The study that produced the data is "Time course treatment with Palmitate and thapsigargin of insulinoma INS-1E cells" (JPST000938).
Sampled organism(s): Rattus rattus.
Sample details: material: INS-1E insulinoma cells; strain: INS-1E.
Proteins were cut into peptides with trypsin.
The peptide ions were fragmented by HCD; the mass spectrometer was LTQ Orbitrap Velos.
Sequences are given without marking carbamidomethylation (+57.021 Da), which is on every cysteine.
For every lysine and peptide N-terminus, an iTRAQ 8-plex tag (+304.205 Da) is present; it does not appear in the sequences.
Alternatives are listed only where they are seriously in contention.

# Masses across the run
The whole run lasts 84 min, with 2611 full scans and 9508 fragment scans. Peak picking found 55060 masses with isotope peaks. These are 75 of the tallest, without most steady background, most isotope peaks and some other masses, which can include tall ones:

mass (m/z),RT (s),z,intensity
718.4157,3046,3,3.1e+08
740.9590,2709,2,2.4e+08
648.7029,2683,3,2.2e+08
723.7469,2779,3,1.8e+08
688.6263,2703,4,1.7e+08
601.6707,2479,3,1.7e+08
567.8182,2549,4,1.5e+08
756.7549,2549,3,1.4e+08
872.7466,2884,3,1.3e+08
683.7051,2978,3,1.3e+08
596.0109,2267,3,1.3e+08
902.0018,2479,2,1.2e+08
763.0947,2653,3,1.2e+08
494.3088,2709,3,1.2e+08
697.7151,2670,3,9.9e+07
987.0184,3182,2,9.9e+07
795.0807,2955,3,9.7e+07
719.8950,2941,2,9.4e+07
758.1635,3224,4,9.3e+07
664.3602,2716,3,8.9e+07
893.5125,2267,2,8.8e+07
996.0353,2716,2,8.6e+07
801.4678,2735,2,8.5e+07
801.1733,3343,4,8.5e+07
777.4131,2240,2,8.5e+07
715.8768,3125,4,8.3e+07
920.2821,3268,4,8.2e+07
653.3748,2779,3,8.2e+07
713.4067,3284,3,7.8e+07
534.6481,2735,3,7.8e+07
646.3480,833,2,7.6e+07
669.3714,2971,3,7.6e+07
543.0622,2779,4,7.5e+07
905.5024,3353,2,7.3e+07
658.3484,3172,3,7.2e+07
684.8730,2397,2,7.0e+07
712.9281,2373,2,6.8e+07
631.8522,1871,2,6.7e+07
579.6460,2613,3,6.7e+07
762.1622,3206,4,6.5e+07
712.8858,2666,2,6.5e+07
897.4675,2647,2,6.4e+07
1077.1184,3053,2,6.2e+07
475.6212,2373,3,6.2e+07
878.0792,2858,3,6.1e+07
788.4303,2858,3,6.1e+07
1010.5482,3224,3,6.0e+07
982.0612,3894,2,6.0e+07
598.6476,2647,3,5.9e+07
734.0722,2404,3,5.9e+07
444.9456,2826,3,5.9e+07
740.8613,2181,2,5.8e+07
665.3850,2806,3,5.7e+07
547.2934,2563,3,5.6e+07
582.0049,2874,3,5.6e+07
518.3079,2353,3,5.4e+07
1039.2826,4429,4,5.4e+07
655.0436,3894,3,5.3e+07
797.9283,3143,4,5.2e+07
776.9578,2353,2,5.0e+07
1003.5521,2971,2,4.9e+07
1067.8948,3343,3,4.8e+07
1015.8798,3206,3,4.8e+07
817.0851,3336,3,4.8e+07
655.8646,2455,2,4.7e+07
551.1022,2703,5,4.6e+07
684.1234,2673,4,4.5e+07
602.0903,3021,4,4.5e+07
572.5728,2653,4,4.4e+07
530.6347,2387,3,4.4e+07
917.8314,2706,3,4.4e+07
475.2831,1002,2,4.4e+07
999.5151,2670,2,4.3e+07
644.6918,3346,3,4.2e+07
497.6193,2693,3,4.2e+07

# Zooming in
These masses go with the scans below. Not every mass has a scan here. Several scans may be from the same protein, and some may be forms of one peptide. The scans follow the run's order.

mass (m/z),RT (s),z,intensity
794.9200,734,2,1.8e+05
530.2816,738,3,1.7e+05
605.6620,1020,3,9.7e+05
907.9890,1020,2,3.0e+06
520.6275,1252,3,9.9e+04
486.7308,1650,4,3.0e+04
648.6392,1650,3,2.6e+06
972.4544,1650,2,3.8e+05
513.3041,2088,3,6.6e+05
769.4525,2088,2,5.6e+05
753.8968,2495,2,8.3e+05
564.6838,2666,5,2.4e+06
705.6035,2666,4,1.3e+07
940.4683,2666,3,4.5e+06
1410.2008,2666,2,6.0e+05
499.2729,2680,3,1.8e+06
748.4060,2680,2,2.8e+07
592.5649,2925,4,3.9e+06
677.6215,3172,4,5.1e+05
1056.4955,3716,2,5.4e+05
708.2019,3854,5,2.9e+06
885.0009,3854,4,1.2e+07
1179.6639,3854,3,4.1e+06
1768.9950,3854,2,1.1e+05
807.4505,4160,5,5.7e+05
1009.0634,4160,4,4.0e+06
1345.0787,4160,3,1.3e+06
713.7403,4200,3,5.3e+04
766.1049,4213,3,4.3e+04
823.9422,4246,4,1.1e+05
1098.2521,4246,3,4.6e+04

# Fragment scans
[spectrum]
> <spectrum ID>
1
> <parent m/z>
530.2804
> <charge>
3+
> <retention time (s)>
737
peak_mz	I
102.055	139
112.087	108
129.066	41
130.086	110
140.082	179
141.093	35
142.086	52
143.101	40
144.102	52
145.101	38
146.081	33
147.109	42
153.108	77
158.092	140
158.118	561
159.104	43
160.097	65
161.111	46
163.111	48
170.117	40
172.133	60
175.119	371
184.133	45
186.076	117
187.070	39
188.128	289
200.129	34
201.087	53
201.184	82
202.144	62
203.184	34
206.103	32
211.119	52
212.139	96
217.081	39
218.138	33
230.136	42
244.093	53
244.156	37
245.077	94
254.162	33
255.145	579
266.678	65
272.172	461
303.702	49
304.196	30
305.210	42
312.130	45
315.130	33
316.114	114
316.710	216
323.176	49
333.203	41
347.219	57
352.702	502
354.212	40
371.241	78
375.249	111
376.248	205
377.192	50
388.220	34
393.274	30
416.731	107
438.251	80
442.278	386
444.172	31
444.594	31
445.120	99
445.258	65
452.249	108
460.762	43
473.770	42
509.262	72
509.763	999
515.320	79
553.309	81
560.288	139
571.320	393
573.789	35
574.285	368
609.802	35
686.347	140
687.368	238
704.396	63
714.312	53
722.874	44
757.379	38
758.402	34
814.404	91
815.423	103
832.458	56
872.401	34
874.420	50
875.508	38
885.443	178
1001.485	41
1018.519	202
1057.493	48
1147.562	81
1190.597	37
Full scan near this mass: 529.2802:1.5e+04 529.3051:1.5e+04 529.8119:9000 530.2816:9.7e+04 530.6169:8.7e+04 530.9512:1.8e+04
Ions assigned: 509.763 = b8^2, 255.145 = y2-17, 352.702 = b4^2, 272.172 = y2, 571.320 = y5, 442.278 = y4, 175.119 = y1, 574.285 = b9^2, 687.368 = b4-17, 376.248 = b1, 1018.519 = b8, 885.443 = y9, 158.092 = y1-17, 686.347 = y6, 102.055 = immonium E, 316.114 = internal ADE, 112.087 = immonium R-17, 452.249 = b7^2, 416.731 = b6^2, 815.423 = b6-17, 245.077 = internal DE, 814.404 = y8, 1147.562 = b9, 553.309 = y5-18, 515.320 = b2-17, 371.241 = y3, 266.678 = b2^2, 704.396 = b4, 832.458 = b6, 244.093 = internal GDA, 201.087 = internal EA, 1057.493 = y11, 305.210 = tag ion, 1001.485 = b8-17, 129.066 = internal AG, 354.212 = y3-17, 187.070 = internal DA, 217.081 = internal DE-28, 757.379 = y7, 609.802 = b10^2, 758.402 = b5-17, 388.220 = b5^2, 254.162 = y2-18, 315.130 = internal DAGA
Sequences that fit:
1. ARGDAGADEAVPR (confident)
Protein: DOMON domain-containing protein FRRS1L (Frrs1l, D3ZE85, Rattus norvegicus)

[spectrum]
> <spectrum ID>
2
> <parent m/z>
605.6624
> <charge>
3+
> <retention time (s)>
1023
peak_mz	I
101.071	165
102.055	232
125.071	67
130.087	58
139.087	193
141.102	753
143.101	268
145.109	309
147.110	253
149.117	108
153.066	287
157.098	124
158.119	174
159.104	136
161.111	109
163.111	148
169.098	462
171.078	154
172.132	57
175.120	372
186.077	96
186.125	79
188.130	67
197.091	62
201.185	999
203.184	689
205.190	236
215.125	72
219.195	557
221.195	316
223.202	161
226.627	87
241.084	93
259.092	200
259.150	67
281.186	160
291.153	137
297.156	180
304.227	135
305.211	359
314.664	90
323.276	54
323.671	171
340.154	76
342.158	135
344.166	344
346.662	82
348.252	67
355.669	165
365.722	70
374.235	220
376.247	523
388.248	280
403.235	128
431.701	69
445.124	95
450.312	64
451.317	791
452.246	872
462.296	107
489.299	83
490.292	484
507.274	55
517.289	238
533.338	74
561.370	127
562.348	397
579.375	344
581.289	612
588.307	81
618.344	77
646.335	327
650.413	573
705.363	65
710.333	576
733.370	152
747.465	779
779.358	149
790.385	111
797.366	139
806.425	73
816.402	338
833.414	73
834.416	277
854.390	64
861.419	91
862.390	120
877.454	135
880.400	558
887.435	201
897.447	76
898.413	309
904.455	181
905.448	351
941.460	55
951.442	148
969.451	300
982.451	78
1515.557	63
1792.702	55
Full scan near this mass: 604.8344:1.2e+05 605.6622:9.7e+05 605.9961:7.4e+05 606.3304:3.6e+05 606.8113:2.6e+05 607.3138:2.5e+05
Ions assigned: 452.246 = b1, 451.317 = y1, 747.465 = y4, 581.289 = b2, 710.333 = b3, 650.413 = y3, 880.400 = b5-18, 562.348 = y2-17, 305.211 = tag ion, 905.448 = b6-64, 579.375 = y2, 646.335 = b3-64, 898.413 = b5, 969.451 = b6, 834.416 = b5-64, 517.289 = b2-64, 102.055 = immonium E, 374.235 = y4^2, 297.156 = internal PAQ, 101.071 = immonium Q, 733.370 = b4-64, 779.358 = b4-18, 951.442 = b6-18, 797.366 = b4, 561.370 = y2-18, 365.722 = y4-17^2, 941.460 = a6
Sequences that fit:
1. M[Oxidation]EESTAVPAQK (confident)
Protein: Presequence protease, mitochondrial (Pitrm1, A0A0G2K6D5, Rattus norvegicus)

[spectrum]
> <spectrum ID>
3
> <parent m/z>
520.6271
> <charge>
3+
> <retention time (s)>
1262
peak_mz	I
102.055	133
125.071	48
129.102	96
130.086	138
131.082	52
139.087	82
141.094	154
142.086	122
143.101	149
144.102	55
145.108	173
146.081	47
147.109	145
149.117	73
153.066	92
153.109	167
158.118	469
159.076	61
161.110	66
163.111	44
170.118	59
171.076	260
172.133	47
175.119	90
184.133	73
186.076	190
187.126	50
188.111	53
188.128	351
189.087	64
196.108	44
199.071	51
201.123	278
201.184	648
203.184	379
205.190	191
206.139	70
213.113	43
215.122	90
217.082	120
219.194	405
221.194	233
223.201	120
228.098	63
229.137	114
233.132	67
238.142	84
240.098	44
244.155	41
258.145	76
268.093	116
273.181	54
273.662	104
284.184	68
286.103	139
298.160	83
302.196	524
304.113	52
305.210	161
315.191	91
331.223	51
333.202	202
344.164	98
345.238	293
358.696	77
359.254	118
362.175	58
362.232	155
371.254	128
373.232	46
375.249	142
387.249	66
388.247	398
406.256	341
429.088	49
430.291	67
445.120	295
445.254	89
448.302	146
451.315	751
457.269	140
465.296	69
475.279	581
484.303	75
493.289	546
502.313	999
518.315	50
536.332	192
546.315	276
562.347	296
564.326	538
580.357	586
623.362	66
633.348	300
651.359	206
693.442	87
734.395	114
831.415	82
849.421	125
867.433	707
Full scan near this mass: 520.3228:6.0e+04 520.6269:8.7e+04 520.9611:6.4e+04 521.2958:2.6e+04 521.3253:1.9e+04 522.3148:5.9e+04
Ions assigned: 451.315 = y1, 867.433 = b6, 580.357 = y2, 475.279 = b2-18, 493.289 = b2, 564.326 = b3, 406.256 = b1, 633.348 = b4-18, 562.347 = y2-18, 546.315 = b3-18, 651.359 = b4, 536.332 = a3, 305.210 = tag ion, 286.103 = internal STD-18, 102.055 = immonium E, 849.421 = b6-18, 734.395 = b5-18, 693.442 = y3, 465.296 = a2, 623.362 = a4, 304.113 = internal STD
Sequences that fit:
1. TSASTDIEK (confident)
Protein: Microtubule-actin cross-linking factor 1 (Macf1, D3ZHV2, Rattus norvegicus)

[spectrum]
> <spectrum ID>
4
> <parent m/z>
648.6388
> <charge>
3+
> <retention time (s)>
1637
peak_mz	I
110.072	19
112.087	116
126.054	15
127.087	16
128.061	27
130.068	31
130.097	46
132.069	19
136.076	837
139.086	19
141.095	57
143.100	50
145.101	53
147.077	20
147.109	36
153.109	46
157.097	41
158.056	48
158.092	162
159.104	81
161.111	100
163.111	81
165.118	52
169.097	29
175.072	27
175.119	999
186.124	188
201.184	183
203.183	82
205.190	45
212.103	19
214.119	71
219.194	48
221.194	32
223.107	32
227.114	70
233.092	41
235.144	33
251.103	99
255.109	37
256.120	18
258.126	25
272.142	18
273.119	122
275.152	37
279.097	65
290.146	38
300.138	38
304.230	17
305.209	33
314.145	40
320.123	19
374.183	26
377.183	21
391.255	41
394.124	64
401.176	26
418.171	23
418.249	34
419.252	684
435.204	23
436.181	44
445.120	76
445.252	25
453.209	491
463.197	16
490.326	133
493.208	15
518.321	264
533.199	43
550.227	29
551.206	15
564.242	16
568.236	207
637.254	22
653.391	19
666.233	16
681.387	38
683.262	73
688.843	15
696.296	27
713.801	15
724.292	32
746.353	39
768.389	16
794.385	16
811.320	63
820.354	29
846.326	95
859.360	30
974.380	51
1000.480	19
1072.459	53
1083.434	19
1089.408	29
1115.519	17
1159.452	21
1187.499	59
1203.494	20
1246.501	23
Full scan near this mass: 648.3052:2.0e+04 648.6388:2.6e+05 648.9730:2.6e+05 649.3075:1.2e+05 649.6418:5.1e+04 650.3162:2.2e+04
Ions assigned: 175.119 = y1, 136.076 = immonium Y, 419.252 = b1, 453.209 = y3, 518.321 = b2, 568.236 = y4, 158.092 = y1-17, 490.326 = a2, 273.119 = y2-17, 112.087 = immonium R-17, 251.103 = internal YS, 846.326 = y6, 683.262 = y5, 279.097 = internal YD, 394.124 = internal YDD, 436.181 = y3-17, 391.255 = a1, 233.092 = internal YS-18, 746.353 = b10^2, 290.146 = y2, 681.387 = b3, 305.209 = tag ion, 223.107 = internal YS-28, 550.227 = y4-18, 175.072 = internal SS, 1246.501 = y10-17, 435.204 = y3-18, 1159.452 = y9-17, 147.077 = internal SS-28, 653.391 = a3, 666.233 = y5-17, 713.801 = y11^2, 688.843 = b9^2, 551.206 = y4-17, 493.208 = y7-17^2
Sequences that fit:
1. NVYSSSRYDDYDR (confident)
Protein: Serine and arginine rich splicing factor 10 (Srsf10, A0A8I6A795, Rattus norvegicus)

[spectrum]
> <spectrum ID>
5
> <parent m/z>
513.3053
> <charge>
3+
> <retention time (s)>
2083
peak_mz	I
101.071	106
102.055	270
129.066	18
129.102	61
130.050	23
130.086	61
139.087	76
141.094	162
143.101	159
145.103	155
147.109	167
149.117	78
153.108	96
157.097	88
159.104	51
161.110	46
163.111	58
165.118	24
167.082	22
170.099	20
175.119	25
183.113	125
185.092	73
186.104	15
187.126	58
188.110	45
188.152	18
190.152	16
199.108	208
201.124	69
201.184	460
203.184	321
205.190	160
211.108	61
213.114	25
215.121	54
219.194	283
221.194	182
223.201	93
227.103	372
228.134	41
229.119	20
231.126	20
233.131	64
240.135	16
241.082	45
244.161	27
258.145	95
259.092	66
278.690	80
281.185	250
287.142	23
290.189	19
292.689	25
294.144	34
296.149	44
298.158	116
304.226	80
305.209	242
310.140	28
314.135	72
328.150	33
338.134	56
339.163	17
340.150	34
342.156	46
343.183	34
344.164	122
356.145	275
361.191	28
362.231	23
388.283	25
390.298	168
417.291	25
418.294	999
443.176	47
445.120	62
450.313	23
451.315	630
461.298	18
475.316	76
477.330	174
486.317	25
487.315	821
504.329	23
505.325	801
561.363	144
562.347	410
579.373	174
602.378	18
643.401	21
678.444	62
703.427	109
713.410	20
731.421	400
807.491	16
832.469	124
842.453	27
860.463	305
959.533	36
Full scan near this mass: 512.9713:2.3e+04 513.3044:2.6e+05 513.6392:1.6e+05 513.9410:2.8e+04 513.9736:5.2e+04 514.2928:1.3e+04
Ions assigned: 418.294 = b1, 487.315 = b2-18, 505.325 = b2, 451.315 = y1, 562.347 = y2-17, 731.421 = b4, 227.103 = internal PE, 860.463 = b5, 356.145 = internal PEE, 102.055 = immonium E, 305.209 = tag ion, 199.108 = internal PE-28, 477.330 = a2, 579.373 = y2, 390.298 = a1, 561.363 = y2-18, 832.469 = a5, 703.427 = a4, 101.071 = immonium Q, 157.097 = internal SP-28, 185.092 = internal SP, 314.135 = internal SPE, 201.124 = internal EV-28, 259.092 = internal EE, 678.444 = y3, 211.108 = internal EV-18, 338.134 = internal PEE-18, 443.176 = internal SPEE, 241.082 = internal EE-18, 228.134 = internal VQ, 959.533 = b6, 842.453 = b5-18, 167.082 = internal SP-18, 229.119 = internal EV, 713.410 = b4-18, 290.189 = y2^2, 602.378 = b3, 807.491 = y4
Sequences that fit:
1. LSPEEVQK (confident)
Protein: Presequence translocase associated motor 16 (Pam16, A0A8I5ZMD9, Rattus norvegicus)

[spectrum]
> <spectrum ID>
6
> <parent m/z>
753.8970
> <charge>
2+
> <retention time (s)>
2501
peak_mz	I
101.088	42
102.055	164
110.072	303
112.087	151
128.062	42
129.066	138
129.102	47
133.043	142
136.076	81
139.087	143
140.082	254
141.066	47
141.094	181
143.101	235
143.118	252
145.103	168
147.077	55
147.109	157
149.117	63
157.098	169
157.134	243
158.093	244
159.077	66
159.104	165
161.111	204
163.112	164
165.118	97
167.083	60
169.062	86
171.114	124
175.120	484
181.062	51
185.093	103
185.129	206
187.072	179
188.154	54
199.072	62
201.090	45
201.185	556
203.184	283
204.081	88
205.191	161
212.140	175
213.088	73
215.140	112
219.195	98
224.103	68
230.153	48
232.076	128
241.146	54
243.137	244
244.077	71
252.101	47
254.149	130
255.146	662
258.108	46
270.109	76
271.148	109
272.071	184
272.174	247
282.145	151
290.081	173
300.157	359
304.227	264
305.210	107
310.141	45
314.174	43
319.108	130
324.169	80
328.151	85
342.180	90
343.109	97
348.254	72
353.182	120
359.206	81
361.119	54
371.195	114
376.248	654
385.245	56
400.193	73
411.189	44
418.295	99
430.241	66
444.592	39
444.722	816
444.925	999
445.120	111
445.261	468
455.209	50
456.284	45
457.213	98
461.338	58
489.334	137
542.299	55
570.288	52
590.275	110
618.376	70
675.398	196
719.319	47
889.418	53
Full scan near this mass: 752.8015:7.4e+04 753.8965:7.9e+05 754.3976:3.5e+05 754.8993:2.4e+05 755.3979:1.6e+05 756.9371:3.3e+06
Ions assigned: 255.146 = y2-17, 376.248 = b1, 175.120 = y1, 300.157 = internal LEG, 272.174 = y2, 158.093 = y1-17, 675.398 = b4, 102.055 = immonium E, 112.087 = immonium R-17, 282.145 = internal LEG-18, 133.043 = immonium C(cam), 489.334 = b2, 319.108 = internal CAS, 590.275 = y5, 305.210 = tag ion, 343.109 = internal ECA-18, 342.180 = y3-17, 359.206 = y3, 348.254 = a1, 618.376 = b3, 430.241 = y4, 461.338 = a2, 361.119 = internal ECA, 889.418 = y8, 719.319 = y6
Sequences that fit:
1. ALEGIECASPR (confident)
Protein: TM2 domain-containing protein 2 (Tm2d2, Q566R2, Rattus norvegicus)

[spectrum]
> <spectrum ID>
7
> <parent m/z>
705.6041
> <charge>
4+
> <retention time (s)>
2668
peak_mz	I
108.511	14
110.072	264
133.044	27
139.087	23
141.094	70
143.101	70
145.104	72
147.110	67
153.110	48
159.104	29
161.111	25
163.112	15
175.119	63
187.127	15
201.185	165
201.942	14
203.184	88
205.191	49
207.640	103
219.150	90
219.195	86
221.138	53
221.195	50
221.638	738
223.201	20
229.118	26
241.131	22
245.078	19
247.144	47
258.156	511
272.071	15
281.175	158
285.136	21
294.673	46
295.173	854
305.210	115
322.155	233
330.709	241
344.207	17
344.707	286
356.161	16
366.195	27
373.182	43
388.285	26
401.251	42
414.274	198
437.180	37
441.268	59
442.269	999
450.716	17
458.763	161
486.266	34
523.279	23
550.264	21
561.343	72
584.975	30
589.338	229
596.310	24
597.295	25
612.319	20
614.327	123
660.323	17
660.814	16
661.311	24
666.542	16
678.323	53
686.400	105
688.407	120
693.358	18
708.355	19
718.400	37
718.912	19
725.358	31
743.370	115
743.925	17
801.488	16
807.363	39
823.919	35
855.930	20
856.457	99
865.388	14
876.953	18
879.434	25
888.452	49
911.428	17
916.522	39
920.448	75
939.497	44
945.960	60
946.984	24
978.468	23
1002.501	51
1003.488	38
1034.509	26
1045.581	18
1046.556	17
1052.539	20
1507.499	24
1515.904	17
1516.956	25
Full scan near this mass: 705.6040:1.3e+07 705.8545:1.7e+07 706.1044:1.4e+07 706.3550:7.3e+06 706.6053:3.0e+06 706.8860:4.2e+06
Ions assigned: 442.269 = b1, 295.173 = b2^2, 221.638 = b1^2, 258.156 = y2-64, 344.707 = b3^2, 110.072 = immonium H, 322.155 = y2, 589.338 = b2, 414.274 = a1, 458.763 = b5^2, 614.327 = y5-64, 688.407 = b3, 743.370 = y6-64, 305.210 = tag ion, 856.457 = y7-64, 219.150 = internal FV-28, 920.448 = y7, 561.343 = a2, 175.119 = y1, 678.323 = y5, 247.144 = internal FV, 373.182 = y3-64, 401.251 = b4^2, 916.522 = b5, 807.363 = y6, 1003.488 = y8-64, 437.180 = y3, 486.266 = y4-64, 584.975 = b9^3, 133.044 = immonium C(cam), 229.118 = internal LD, 661.311 = b8^2+i, 523.279 = b6^2, 550.264 = y4, 708.355 = internal CDK, 245.078 = internal DE, 876.953 = b9^2, 801.488 = b4, 660.814 = b8^2
Sequences that fit:
1. HFVLDECDKM[Oxidation]LEQLDM[Oxidation]R (confident)
Protein: ATP-dependent RNA helicase DDX39A (Ddx39a, Q5U216, Rattus norvegicus)

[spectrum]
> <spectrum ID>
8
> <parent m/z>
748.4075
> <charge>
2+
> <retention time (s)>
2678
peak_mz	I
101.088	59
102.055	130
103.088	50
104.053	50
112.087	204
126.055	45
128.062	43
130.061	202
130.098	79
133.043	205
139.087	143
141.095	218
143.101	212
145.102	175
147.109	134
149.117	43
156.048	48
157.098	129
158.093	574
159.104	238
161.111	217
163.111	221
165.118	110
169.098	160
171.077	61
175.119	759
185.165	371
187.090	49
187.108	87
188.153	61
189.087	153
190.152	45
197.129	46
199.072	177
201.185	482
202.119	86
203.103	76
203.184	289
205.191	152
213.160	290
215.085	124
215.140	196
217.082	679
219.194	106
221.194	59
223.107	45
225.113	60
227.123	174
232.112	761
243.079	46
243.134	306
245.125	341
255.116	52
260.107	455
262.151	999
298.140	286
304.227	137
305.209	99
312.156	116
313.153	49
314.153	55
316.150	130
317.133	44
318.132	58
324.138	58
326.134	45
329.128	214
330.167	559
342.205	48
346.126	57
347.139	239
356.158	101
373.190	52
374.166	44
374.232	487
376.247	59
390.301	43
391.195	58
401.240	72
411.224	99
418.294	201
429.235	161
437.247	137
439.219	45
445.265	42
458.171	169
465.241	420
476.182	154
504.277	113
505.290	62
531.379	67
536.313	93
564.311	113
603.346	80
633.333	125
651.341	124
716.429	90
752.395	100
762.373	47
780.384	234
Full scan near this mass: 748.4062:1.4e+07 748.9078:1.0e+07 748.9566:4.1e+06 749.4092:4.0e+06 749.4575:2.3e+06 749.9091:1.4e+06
Ions assigned: 262.151 = y2, 175.119 = y1, 158.093 = y1-17, 330.167 = internal SEL, 465.241 = b1, 245.125 = y2-17, 298.140 = internal VSE-18, 780.384 = b4, 133.043 = immonium C(cam), 112.087 = immonium R-17, 429.235 = internal VSEL, 437.247 = a1, 102.055 = immonium E, 316.150 = internal VSE, 633.333 = b3-18, 651.341 = b3, 312.156 = internal SEL-18, 564.311 = b2, 504.277 = y4, 752.395 = a4, 305.209 = tag ion, 536.313 = a2, 716.429 = y6, 603.346 = y5, 391.195 = y3, 373.190 = y3-18, 342.205 = internal ELV, 762.373 = b4-18, 374.166 = y3-17
Sequences that fit:
1. CVSELVIESR (confident)
Protein: Nuclear pore complex protein Nup93 (Nup93, Q66HC5, Rattus norvegicus)

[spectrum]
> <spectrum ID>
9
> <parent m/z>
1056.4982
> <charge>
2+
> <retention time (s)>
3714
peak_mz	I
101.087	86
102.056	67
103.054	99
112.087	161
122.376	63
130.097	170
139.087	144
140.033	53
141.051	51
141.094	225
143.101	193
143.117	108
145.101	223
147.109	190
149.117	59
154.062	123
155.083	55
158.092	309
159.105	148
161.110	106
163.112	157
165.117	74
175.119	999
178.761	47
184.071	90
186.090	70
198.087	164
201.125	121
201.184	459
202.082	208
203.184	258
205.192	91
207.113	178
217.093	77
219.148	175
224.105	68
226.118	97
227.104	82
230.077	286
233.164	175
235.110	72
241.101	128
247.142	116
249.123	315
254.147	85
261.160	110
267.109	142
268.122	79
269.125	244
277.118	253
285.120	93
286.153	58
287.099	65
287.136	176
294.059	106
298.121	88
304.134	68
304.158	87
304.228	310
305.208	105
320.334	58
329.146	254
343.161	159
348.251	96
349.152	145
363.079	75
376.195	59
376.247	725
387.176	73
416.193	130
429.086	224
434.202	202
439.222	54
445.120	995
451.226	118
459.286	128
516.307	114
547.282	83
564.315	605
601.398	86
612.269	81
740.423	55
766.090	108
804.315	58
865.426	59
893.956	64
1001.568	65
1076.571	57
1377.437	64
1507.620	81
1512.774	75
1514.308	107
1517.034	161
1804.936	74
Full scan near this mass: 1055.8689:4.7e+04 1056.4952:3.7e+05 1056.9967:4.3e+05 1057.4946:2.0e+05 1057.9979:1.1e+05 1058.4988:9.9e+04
Ions assigned: nothing assigned
Sequences that fit: none found

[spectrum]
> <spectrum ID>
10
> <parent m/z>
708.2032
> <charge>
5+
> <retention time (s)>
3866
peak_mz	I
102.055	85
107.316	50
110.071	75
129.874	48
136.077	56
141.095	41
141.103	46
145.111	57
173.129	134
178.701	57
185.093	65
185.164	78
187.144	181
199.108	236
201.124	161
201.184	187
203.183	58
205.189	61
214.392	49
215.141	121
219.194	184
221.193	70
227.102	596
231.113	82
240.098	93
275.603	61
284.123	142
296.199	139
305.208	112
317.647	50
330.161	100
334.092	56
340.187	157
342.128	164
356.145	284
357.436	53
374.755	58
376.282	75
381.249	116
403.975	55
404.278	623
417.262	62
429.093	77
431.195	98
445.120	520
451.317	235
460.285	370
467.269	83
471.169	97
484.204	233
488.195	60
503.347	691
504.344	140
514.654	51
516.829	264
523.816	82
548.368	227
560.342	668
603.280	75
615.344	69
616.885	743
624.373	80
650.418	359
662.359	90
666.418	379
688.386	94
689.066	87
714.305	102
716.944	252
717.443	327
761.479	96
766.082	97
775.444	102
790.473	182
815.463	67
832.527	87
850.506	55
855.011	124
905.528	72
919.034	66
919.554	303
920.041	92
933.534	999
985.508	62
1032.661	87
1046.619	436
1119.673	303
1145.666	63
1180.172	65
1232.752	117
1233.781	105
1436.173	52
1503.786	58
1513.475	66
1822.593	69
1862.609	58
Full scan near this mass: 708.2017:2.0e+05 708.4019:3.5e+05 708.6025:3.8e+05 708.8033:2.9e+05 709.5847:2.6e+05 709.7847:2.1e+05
Ions assigned: 933.534 = b6, 616.885 = y9^2, 503.347 = b2, 560.342 = y8^2, 404.278 = b1, 227.102 = internal PE, 1046.619 = b7, 666.418 = y10^2, 460.285 = y6^2, 650.418 = b3, 717.443 = y11^2+i, 1119.673 = y8, 919.554 = y6, 356.145 = internal PEE, 516.829 = y7^2, 716.944 = y11^2, 199.108 = internal PE-28, 451.317 = y1, 484.204 = internal PEEQ, 548.368 = y2, 790.473 = y12^2, 187.144 = internal TL-28, 342.128 = internal DPE, 201.124 = internal VT, 340.187 = internal PEL, 284.123 = internal GPE, 504.344 = b2+i, 173.129 = internal VT-28, 215.141 = internal TL, 1232.752 = y9, 381.249 = y4^2, 305.208 = tag ion, 330.161 = internal TLD, 431.195 = internal FGPE, 471.169 = internal DPEE, 761.479 = y4, 688.386 = y16^3, 832.527 = y5, 1032.661 = y7, 102.055 = immonium E, 376.282 = a1, 905.528 = a6, 919.034 = y14^2, 1145.666 = b8
Sequences that fit:
1. VVFGPELVTLDPEEQFTVLSLSAGRPK (confident)
Protein: Major vault protein (Mvp, Q62667, Rattus norvegicus)

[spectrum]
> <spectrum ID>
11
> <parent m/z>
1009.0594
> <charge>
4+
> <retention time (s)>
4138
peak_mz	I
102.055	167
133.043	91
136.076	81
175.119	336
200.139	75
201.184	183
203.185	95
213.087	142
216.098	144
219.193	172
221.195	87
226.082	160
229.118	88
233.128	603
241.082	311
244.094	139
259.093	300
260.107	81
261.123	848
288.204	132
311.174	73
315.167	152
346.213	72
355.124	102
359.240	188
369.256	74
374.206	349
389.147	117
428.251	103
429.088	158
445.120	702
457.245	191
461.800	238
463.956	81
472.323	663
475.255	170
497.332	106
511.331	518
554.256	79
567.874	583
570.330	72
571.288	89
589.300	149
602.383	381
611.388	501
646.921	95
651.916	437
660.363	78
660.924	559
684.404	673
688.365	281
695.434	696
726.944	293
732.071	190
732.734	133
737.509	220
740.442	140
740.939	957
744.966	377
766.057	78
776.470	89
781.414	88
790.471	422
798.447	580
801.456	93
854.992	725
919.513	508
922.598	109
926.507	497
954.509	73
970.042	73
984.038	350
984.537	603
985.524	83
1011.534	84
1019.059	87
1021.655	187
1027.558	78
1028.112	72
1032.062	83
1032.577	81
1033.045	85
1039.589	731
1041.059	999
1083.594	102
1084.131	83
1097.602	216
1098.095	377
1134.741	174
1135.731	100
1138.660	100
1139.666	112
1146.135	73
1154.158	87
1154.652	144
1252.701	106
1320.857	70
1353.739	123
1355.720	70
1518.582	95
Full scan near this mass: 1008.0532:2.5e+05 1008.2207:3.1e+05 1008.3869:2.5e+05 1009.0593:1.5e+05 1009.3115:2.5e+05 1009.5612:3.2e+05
Ions assigned: 1041.059 = b13^2, 740.939 = b8^2, 261.123 = internal PY, 1039.589 = y9, 854.992 = b10^2, 684.404 = y6, 472.323 = y4, 233.128 = internal PY-28, 984.537 = b12^2+i, 567.874 = b5^2, 798.447 = y7, 660.924 = b7^2, 511.331 = b4^2, 919.513 = b11^2, 611.388 = b6^2, 926.507 = y8, 651.916 = b7-18^2, 790.471 = b9^2, 602.383 = b6-18^2, 1098.095 = b14^2+i, 984.038 = b12^2, 374.206 = internal IPY, 175.119 = y1, 241.082 = internal EE-18, 259.093 = internal EE, 688.365 = internal PYITNV, 461.800 = b3^2, 737.509 = b1, 1097.602 = b14^2, 359.240 = y3, 1021.655 = b4, 1134.741 = b5, 475.255 = internal PYIT, 102.055 = immonium E, 226.082 = internal EN-18, 315.167 = internal TNV, 589.300 = internal PYITN, 216.098 = internal TN, 1154.652 = b15^2+i, 213.087 = internal PD, 244.094 = internal EN, 288.204 = y2, 1353.739 = y12, 389.147 = internal CVE, 1139.666 = y10+i, 922.598 = b3, 1252.701 = y11, 428.251 = internal QVLS, 1135.731 = b5+i, 1138.660 = y10, 133.043 = immonium C(cam), 229.118 = internal VE, 781.414 = y7-17, 1154.158 = b15^2, 1032.062 = b13-18^2, 136.076 = immonium Y, 1032.577 = b13-18^2+i, 260.107 = internal VC, 369.256 = b1^2, 570.330 = y5-17, 1320.857 = b7
Sequences that fit:
1. KGQVLSVCVEEENIIPYITNVLQNPDLALR (confident)
Protein: Clathrin heavy chain 1 (Cltc, P11442, Rattus norvegicus)

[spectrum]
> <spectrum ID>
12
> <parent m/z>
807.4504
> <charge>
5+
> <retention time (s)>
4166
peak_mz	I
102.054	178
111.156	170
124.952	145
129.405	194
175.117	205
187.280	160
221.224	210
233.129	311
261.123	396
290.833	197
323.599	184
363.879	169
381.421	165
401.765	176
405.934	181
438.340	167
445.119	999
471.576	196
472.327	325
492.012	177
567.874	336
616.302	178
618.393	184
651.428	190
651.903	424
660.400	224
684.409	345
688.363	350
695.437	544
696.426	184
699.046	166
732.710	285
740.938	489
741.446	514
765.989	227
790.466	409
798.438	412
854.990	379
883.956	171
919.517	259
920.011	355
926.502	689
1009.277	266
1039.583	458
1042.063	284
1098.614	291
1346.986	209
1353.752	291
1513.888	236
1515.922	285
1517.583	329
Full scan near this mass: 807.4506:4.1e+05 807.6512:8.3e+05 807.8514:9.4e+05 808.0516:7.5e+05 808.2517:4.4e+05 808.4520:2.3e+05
Same neutral mass as scan 11, at another charge and at about the same time. The peaks in common include that scan's b11^2, y1, y4, y6, y7, y8, y9 and y12.
Ions assigned: 926.502 = y8, 741.446 = b8^2+i, 740.938 = b8^2, 1039.583 = y9, 651.903 = b7-18^2, 798.438 = y7, 790.466 = b9^2, 854.990 = b10^2, 920.011 = b11^2+i, 688.363 = internal PYITNV, 684.409 = y6, 567.874 = b5^2, 472.327 = y4, 1098.614 = y19^2, 1353.752 = y12, 919.517 = b11^2, 175.117 = y1, 102.054 = immonium E
Sequences that fit:
1. KGQVLSVCVEEENIIPYITNVLQNPDLALR (fairly confident)
Protein: Clathrin heavy chain 1 (Cltc, P11442, Rattus norvegicus)

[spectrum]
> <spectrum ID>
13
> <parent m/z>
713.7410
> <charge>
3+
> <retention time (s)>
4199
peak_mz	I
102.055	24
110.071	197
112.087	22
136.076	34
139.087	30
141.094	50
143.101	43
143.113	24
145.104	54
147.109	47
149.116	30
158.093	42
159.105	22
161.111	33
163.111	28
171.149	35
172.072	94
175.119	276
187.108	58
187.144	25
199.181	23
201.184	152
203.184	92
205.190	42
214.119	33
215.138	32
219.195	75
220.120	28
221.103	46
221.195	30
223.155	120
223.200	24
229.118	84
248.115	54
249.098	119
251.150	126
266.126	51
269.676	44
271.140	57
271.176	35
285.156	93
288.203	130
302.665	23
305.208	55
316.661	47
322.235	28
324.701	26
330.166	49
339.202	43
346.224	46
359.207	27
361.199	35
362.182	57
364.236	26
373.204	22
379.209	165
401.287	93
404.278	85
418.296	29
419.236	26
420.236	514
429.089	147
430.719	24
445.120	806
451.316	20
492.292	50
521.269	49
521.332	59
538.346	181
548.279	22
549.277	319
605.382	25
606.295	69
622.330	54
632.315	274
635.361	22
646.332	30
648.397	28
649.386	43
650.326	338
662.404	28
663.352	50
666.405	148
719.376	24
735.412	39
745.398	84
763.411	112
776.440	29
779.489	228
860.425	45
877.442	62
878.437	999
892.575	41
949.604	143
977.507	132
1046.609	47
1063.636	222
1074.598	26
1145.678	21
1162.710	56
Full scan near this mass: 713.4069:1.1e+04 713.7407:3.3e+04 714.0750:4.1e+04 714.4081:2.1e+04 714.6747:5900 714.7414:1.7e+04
Ions assigned: 878.437 = b5, 420.236 = b1, 650.326 = b3, 549.277 = b2, 175.119 = y1, 632.315 = b3-18, 779.489 = y6, 1063.636 = y9, 110.071 = immonium H, 538.346 = y4, 379.209 = internal LQH, 666.405 = y5, 949.604 = y8, 977.507 = b6, 288.203 = y2, 251.150 = internal HI, 223.155 = internal HI-28, 763.411 = b4, 172.072 = internal NG, 401.287 = y3, 285.156 = internal NGL, 229.118 = internal LD, 745.398 = b4-18, 271.140 = internal VNG, 1162.710 = y10, 305.208 = tag ion, 622.330 = a3, 266.126 = internal QH, 492.292 = internal LLQH, 330.166 = internal TLD, 1046.609 = y9-17, 860.425 = b5-18, 269.676 = y4^2, 158.093 = y1-17, 892.575 = y7, 735.412 = a4, 271.176 = y2-17, 214.119 = internal VN, 215.138 = internal TL, 364.236 = internal HIL, 187.144 = internal TL-28, 102.055 = immonium E, 112.087 = immonium R-17, 1145.678 = y10-17
Sequences that fit:
1. DETLDVVNGLLQHILR (confident)
Protein: 7-methylguanosine phosphate-specific 5'-nucleotidase (Nt5c3b, Q6AYP7, Rattus norvegicus)

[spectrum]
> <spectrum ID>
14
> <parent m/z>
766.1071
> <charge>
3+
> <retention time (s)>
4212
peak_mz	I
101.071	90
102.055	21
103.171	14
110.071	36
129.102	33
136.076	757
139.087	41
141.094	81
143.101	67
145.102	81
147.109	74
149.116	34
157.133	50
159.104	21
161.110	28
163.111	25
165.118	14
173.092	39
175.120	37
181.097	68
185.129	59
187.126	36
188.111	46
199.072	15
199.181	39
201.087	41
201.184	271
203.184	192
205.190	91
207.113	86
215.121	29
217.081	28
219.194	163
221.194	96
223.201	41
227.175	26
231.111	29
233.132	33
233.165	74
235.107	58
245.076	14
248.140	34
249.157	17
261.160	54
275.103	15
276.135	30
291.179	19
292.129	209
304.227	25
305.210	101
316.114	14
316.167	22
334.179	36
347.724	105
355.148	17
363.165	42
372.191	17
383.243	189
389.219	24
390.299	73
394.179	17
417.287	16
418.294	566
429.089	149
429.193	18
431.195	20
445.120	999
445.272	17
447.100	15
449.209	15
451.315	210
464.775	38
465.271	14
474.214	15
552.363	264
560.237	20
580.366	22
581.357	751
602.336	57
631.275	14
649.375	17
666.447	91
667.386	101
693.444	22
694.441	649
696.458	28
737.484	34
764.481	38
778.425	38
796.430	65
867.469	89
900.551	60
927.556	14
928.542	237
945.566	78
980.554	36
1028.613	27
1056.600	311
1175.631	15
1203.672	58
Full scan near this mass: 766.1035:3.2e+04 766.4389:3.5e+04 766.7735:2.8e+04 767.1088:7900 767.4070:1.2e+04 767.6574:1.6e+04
Ions assigned: 136.076 = immonium Y, 581.357 = b2, 694.441 = b3, 418.294 = b1, 1056.600 = b6, 552.363 = y2, 928.542 = b5, 451.315 = y1, 292.129 = internal YQ, 305.210 = tag ion, 667.386 = y3, 666.447 = a3, 101.071 = immonium Q, 867.469 = y5, 207.113 = internal AY-28, 233.165 = internal FL-28, 390.299 = a1, 796.430 = y4, 900.551 = a5, 185.129 = internal IA, 235.107 = internal AY, 1203.672 = b7, 261.160 = internal FL, 157.133 = internal IA-28, 363.165 = internal AYQ, 201.087 = internal AE, 199.181 = internal LL-28, 173.092 = internal AE-28, 778.425 = y4-18, 980.554 = y6, 248.140 = internal QF-28, 276.135 = internal QF, 217.081 = internal DT, 1028.613 = a6, 227.175 = internal LL, 389.219 = internal QFL, 102.055 = immonium E, 429.193 = internal LAED, 649.375 = y3-18, 445.272 = internal FLLA, 199.072 = internal DT-18, 245.076 = internal ED, 316.114 = internal AED
Sequences that fit:
1. LYIAYQFLLAEDTK (confident)
Protein: Structural maintenance of chromosomes protein (Smc2, D4A5Q2, Rattus norvegicus)

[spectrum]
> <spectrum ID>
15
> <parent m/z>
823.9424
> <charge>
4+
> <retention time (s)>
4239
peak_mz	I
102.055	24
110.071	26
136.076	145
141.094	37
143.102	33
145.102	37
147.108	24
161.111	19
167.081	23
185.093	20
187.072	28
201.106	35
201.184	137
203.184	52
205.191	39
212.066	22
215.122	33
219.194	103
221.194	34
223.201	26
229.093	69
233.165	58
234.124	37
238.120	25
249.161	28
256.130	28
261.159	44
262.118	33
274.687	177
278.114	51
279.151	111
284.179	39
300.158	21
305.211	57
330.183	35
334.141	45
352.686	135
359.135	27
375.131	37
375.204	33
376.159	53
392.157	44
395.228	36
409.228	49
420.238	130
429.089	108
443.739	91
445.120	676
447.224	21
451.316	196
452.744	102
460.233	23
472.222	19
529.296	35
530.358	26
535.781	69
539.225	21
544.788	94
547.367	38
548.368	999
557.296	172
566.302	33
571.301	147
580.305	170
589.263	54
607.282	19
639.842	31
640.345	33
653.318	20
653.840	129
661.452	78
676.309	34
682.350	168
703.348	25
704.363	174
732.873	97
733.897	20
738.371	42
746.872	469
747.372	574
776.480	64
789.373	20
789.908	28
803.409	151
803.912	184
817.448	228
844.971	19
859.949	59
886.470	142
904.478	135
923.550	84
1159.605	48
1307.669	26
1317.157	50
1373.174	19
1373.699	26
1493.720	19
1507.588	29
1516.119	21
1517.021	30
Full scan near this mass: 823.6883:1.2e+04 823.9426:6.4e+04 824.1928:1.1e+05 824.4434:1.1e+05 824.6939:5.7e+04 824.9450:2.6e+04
Ions assigned: 548.368 = y2, 747.372 = b11^2+i, 746.872 = b11^2, 817.448 = b4, 451.316 = y1, 803.912 = b12^2+i, 274.687 = y2^2, 704.363 = b3, 557.296 = b2, 580.305 = b8^2, 682.350 = b10^2, 803.409 = b12^2, 571.301 = b8-18^2, 136.076 = immonium Y, 886.470 = b5-18, 904.478 = b5, 352.686 = b3^2, 420.238 = b1, 653.840 = b9^2, 279.151 = b2^2, 452.744 = b5^2, 544.788 = b7^2, 443.739 = b5-18^2, 923.550 = y5, 661.452 = y3, 229.093 = internal NN, 535.781 = b7-18^2, 776.480 = y4, 859.949 = b13^2, 233.165 = internal FI-28, 305.211 = tag ion, 589.263 = internal PSAFGE, 376.159 = internal NNF, 278.114 = internal YN, 409.228 = b4^2, 1159.605 = b8, 334.141 = internal FGE, 261.159 = internal FI, 392.157 = internal YNN, 234.124 = internal NF-28, 529.296 = a2, 375.204 = internal NFL, 262.118 = internal NF, 256.130 = internal PSA, 187.072 = internal GE, 110.071 = immonium H, 530.358 = y2-18, 238.120 = internal PSA-18, 102.055 = immonium E, 167.081 = internal SP-18, 447.224 = internal FGEI, 300.158 = internal GEI, 539.225 = internal YNNF, 185.093 = internal SP, 1373.174 = b21^2
Sequences that fit:
1. DHFISPSAFGEILYNNFLFDIPK (confident)
Protein: Activating signal cointegrator 1 complex subunit 2 (Ascc2, A0A8I6ANY1, Rattus norvegicus)

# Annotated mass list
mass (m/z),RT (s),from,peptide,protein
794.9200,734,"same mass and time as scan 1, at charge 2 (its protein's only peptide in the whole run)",ARGDAGADEAVPR,Frrs1l (rests on one peptide)
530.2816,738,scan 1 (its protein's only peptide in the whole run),ARGDAGADEAVPR,Frrs1l (rests on one peptide)
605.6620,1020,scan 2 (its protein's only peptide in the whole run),M[Oxidation]EESTAVPAQK,Pitrm1 (rests on one peptide)
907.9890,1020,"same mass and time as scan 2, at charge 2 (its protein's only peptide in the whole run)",M[Oxidation]EESTAVPAQK,Pitrm1 (rests on one peptide)
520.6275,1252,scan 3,TSASTDIEK,Macf1
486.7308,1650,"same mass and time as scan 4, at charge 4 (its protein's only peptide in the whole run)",NVYSSSRYDDYDR,Srsf10 (rests on one peptide)
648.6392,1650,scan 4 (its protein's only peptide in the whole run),NVYSSSRYDDYDR,Srsf10 (rests on one peptide)
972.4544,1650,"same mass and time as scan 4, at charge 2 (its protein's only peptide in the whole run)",NVYSSSRYDDYDR,Srsf10 (rests on one peptide)
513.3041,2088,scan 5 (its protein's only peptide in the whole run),LSPEEVQK,Pam16 (rests on one peptide)
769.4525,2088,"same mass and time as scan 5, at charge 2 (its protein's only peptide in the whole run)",LSPEEVQK,Pam16 (rests on one peptide)
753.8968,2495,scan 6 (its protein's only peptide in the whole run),ALEGIECASPR,Tm2d2 (rests on one peptide)
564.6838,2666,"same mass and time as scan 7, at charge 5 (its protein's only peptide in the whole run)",HFVLDECDKM[Oxidation]LEQLDM[Oxidation]R,Ddx39a (rests on one peptide)
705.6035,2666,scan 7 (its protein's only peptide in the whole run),HFVLDECDKM[Oxidation]LEQLDM[Oxidation]R,Ddx39a (rests on one peptide)
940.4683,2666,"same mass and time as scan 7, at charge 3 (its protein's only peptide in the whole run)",HFVLDECDKM[Oxidation]LEQLDM[Oxidation]R,Ddx39a (rests on one peptide)
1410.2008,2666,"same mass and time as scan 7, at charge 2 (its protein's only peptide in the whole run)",HFVLDECDKM[Oxidation]LEQLDM[Oxidation]R,Ddx39a (rests on one peptide)
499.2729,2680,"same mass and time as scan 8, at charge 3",CVSELVIESR,Nup93
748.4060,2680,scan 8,CVSELVIESR,Nup93
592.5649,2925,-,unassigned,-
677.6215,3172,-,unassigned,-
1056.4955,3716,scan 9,unassigned,-
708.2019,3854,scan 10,VVFGPELVTLDPEEQFTVLSLSAGRPK,Mvp
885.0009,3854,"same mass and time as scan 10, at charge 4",VVFGPELVTLDPEEQFTVLSLSAGRPK,Mvp
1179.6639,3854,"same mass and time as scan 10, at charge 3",VVFGPELVTLDPEEQFTVLSLSAGRPK,Mvp
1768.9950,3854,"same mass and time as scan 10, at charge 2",VVFGPELVTLDPEEQFTVLSLSAGRPK,Mvp
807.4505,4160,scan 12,KGQVLSVCVEEENIIPYITNVLQNPDLALR,Cltc
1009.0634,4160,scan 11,KGQVLSVCVEEENIIPYITNVLQNPDLALR,Cltc
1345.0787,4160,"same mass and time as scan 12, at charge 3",KGQVLSVCVEEENIIPYITNVLQNPDLALR,Cltc
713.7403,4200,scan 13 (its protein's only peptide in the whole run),DETLDVVNGLLQHILR,Nt5c3b (rests on one peptide)
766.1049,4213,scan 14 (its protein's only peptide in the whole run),LYIAYQFLLAEDTK,Smc2 (rests on one peptide)
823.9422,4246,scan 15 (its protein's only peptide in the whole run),DHFISPSAFGEILYNNFLFDIPK,Ascc2 (rests on one peptide)
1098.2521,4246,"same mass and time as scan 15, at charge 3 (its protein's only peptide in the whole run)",DHFISPSAFGEILYNNFLFDIPK,Ascc2 (rests on one peptide)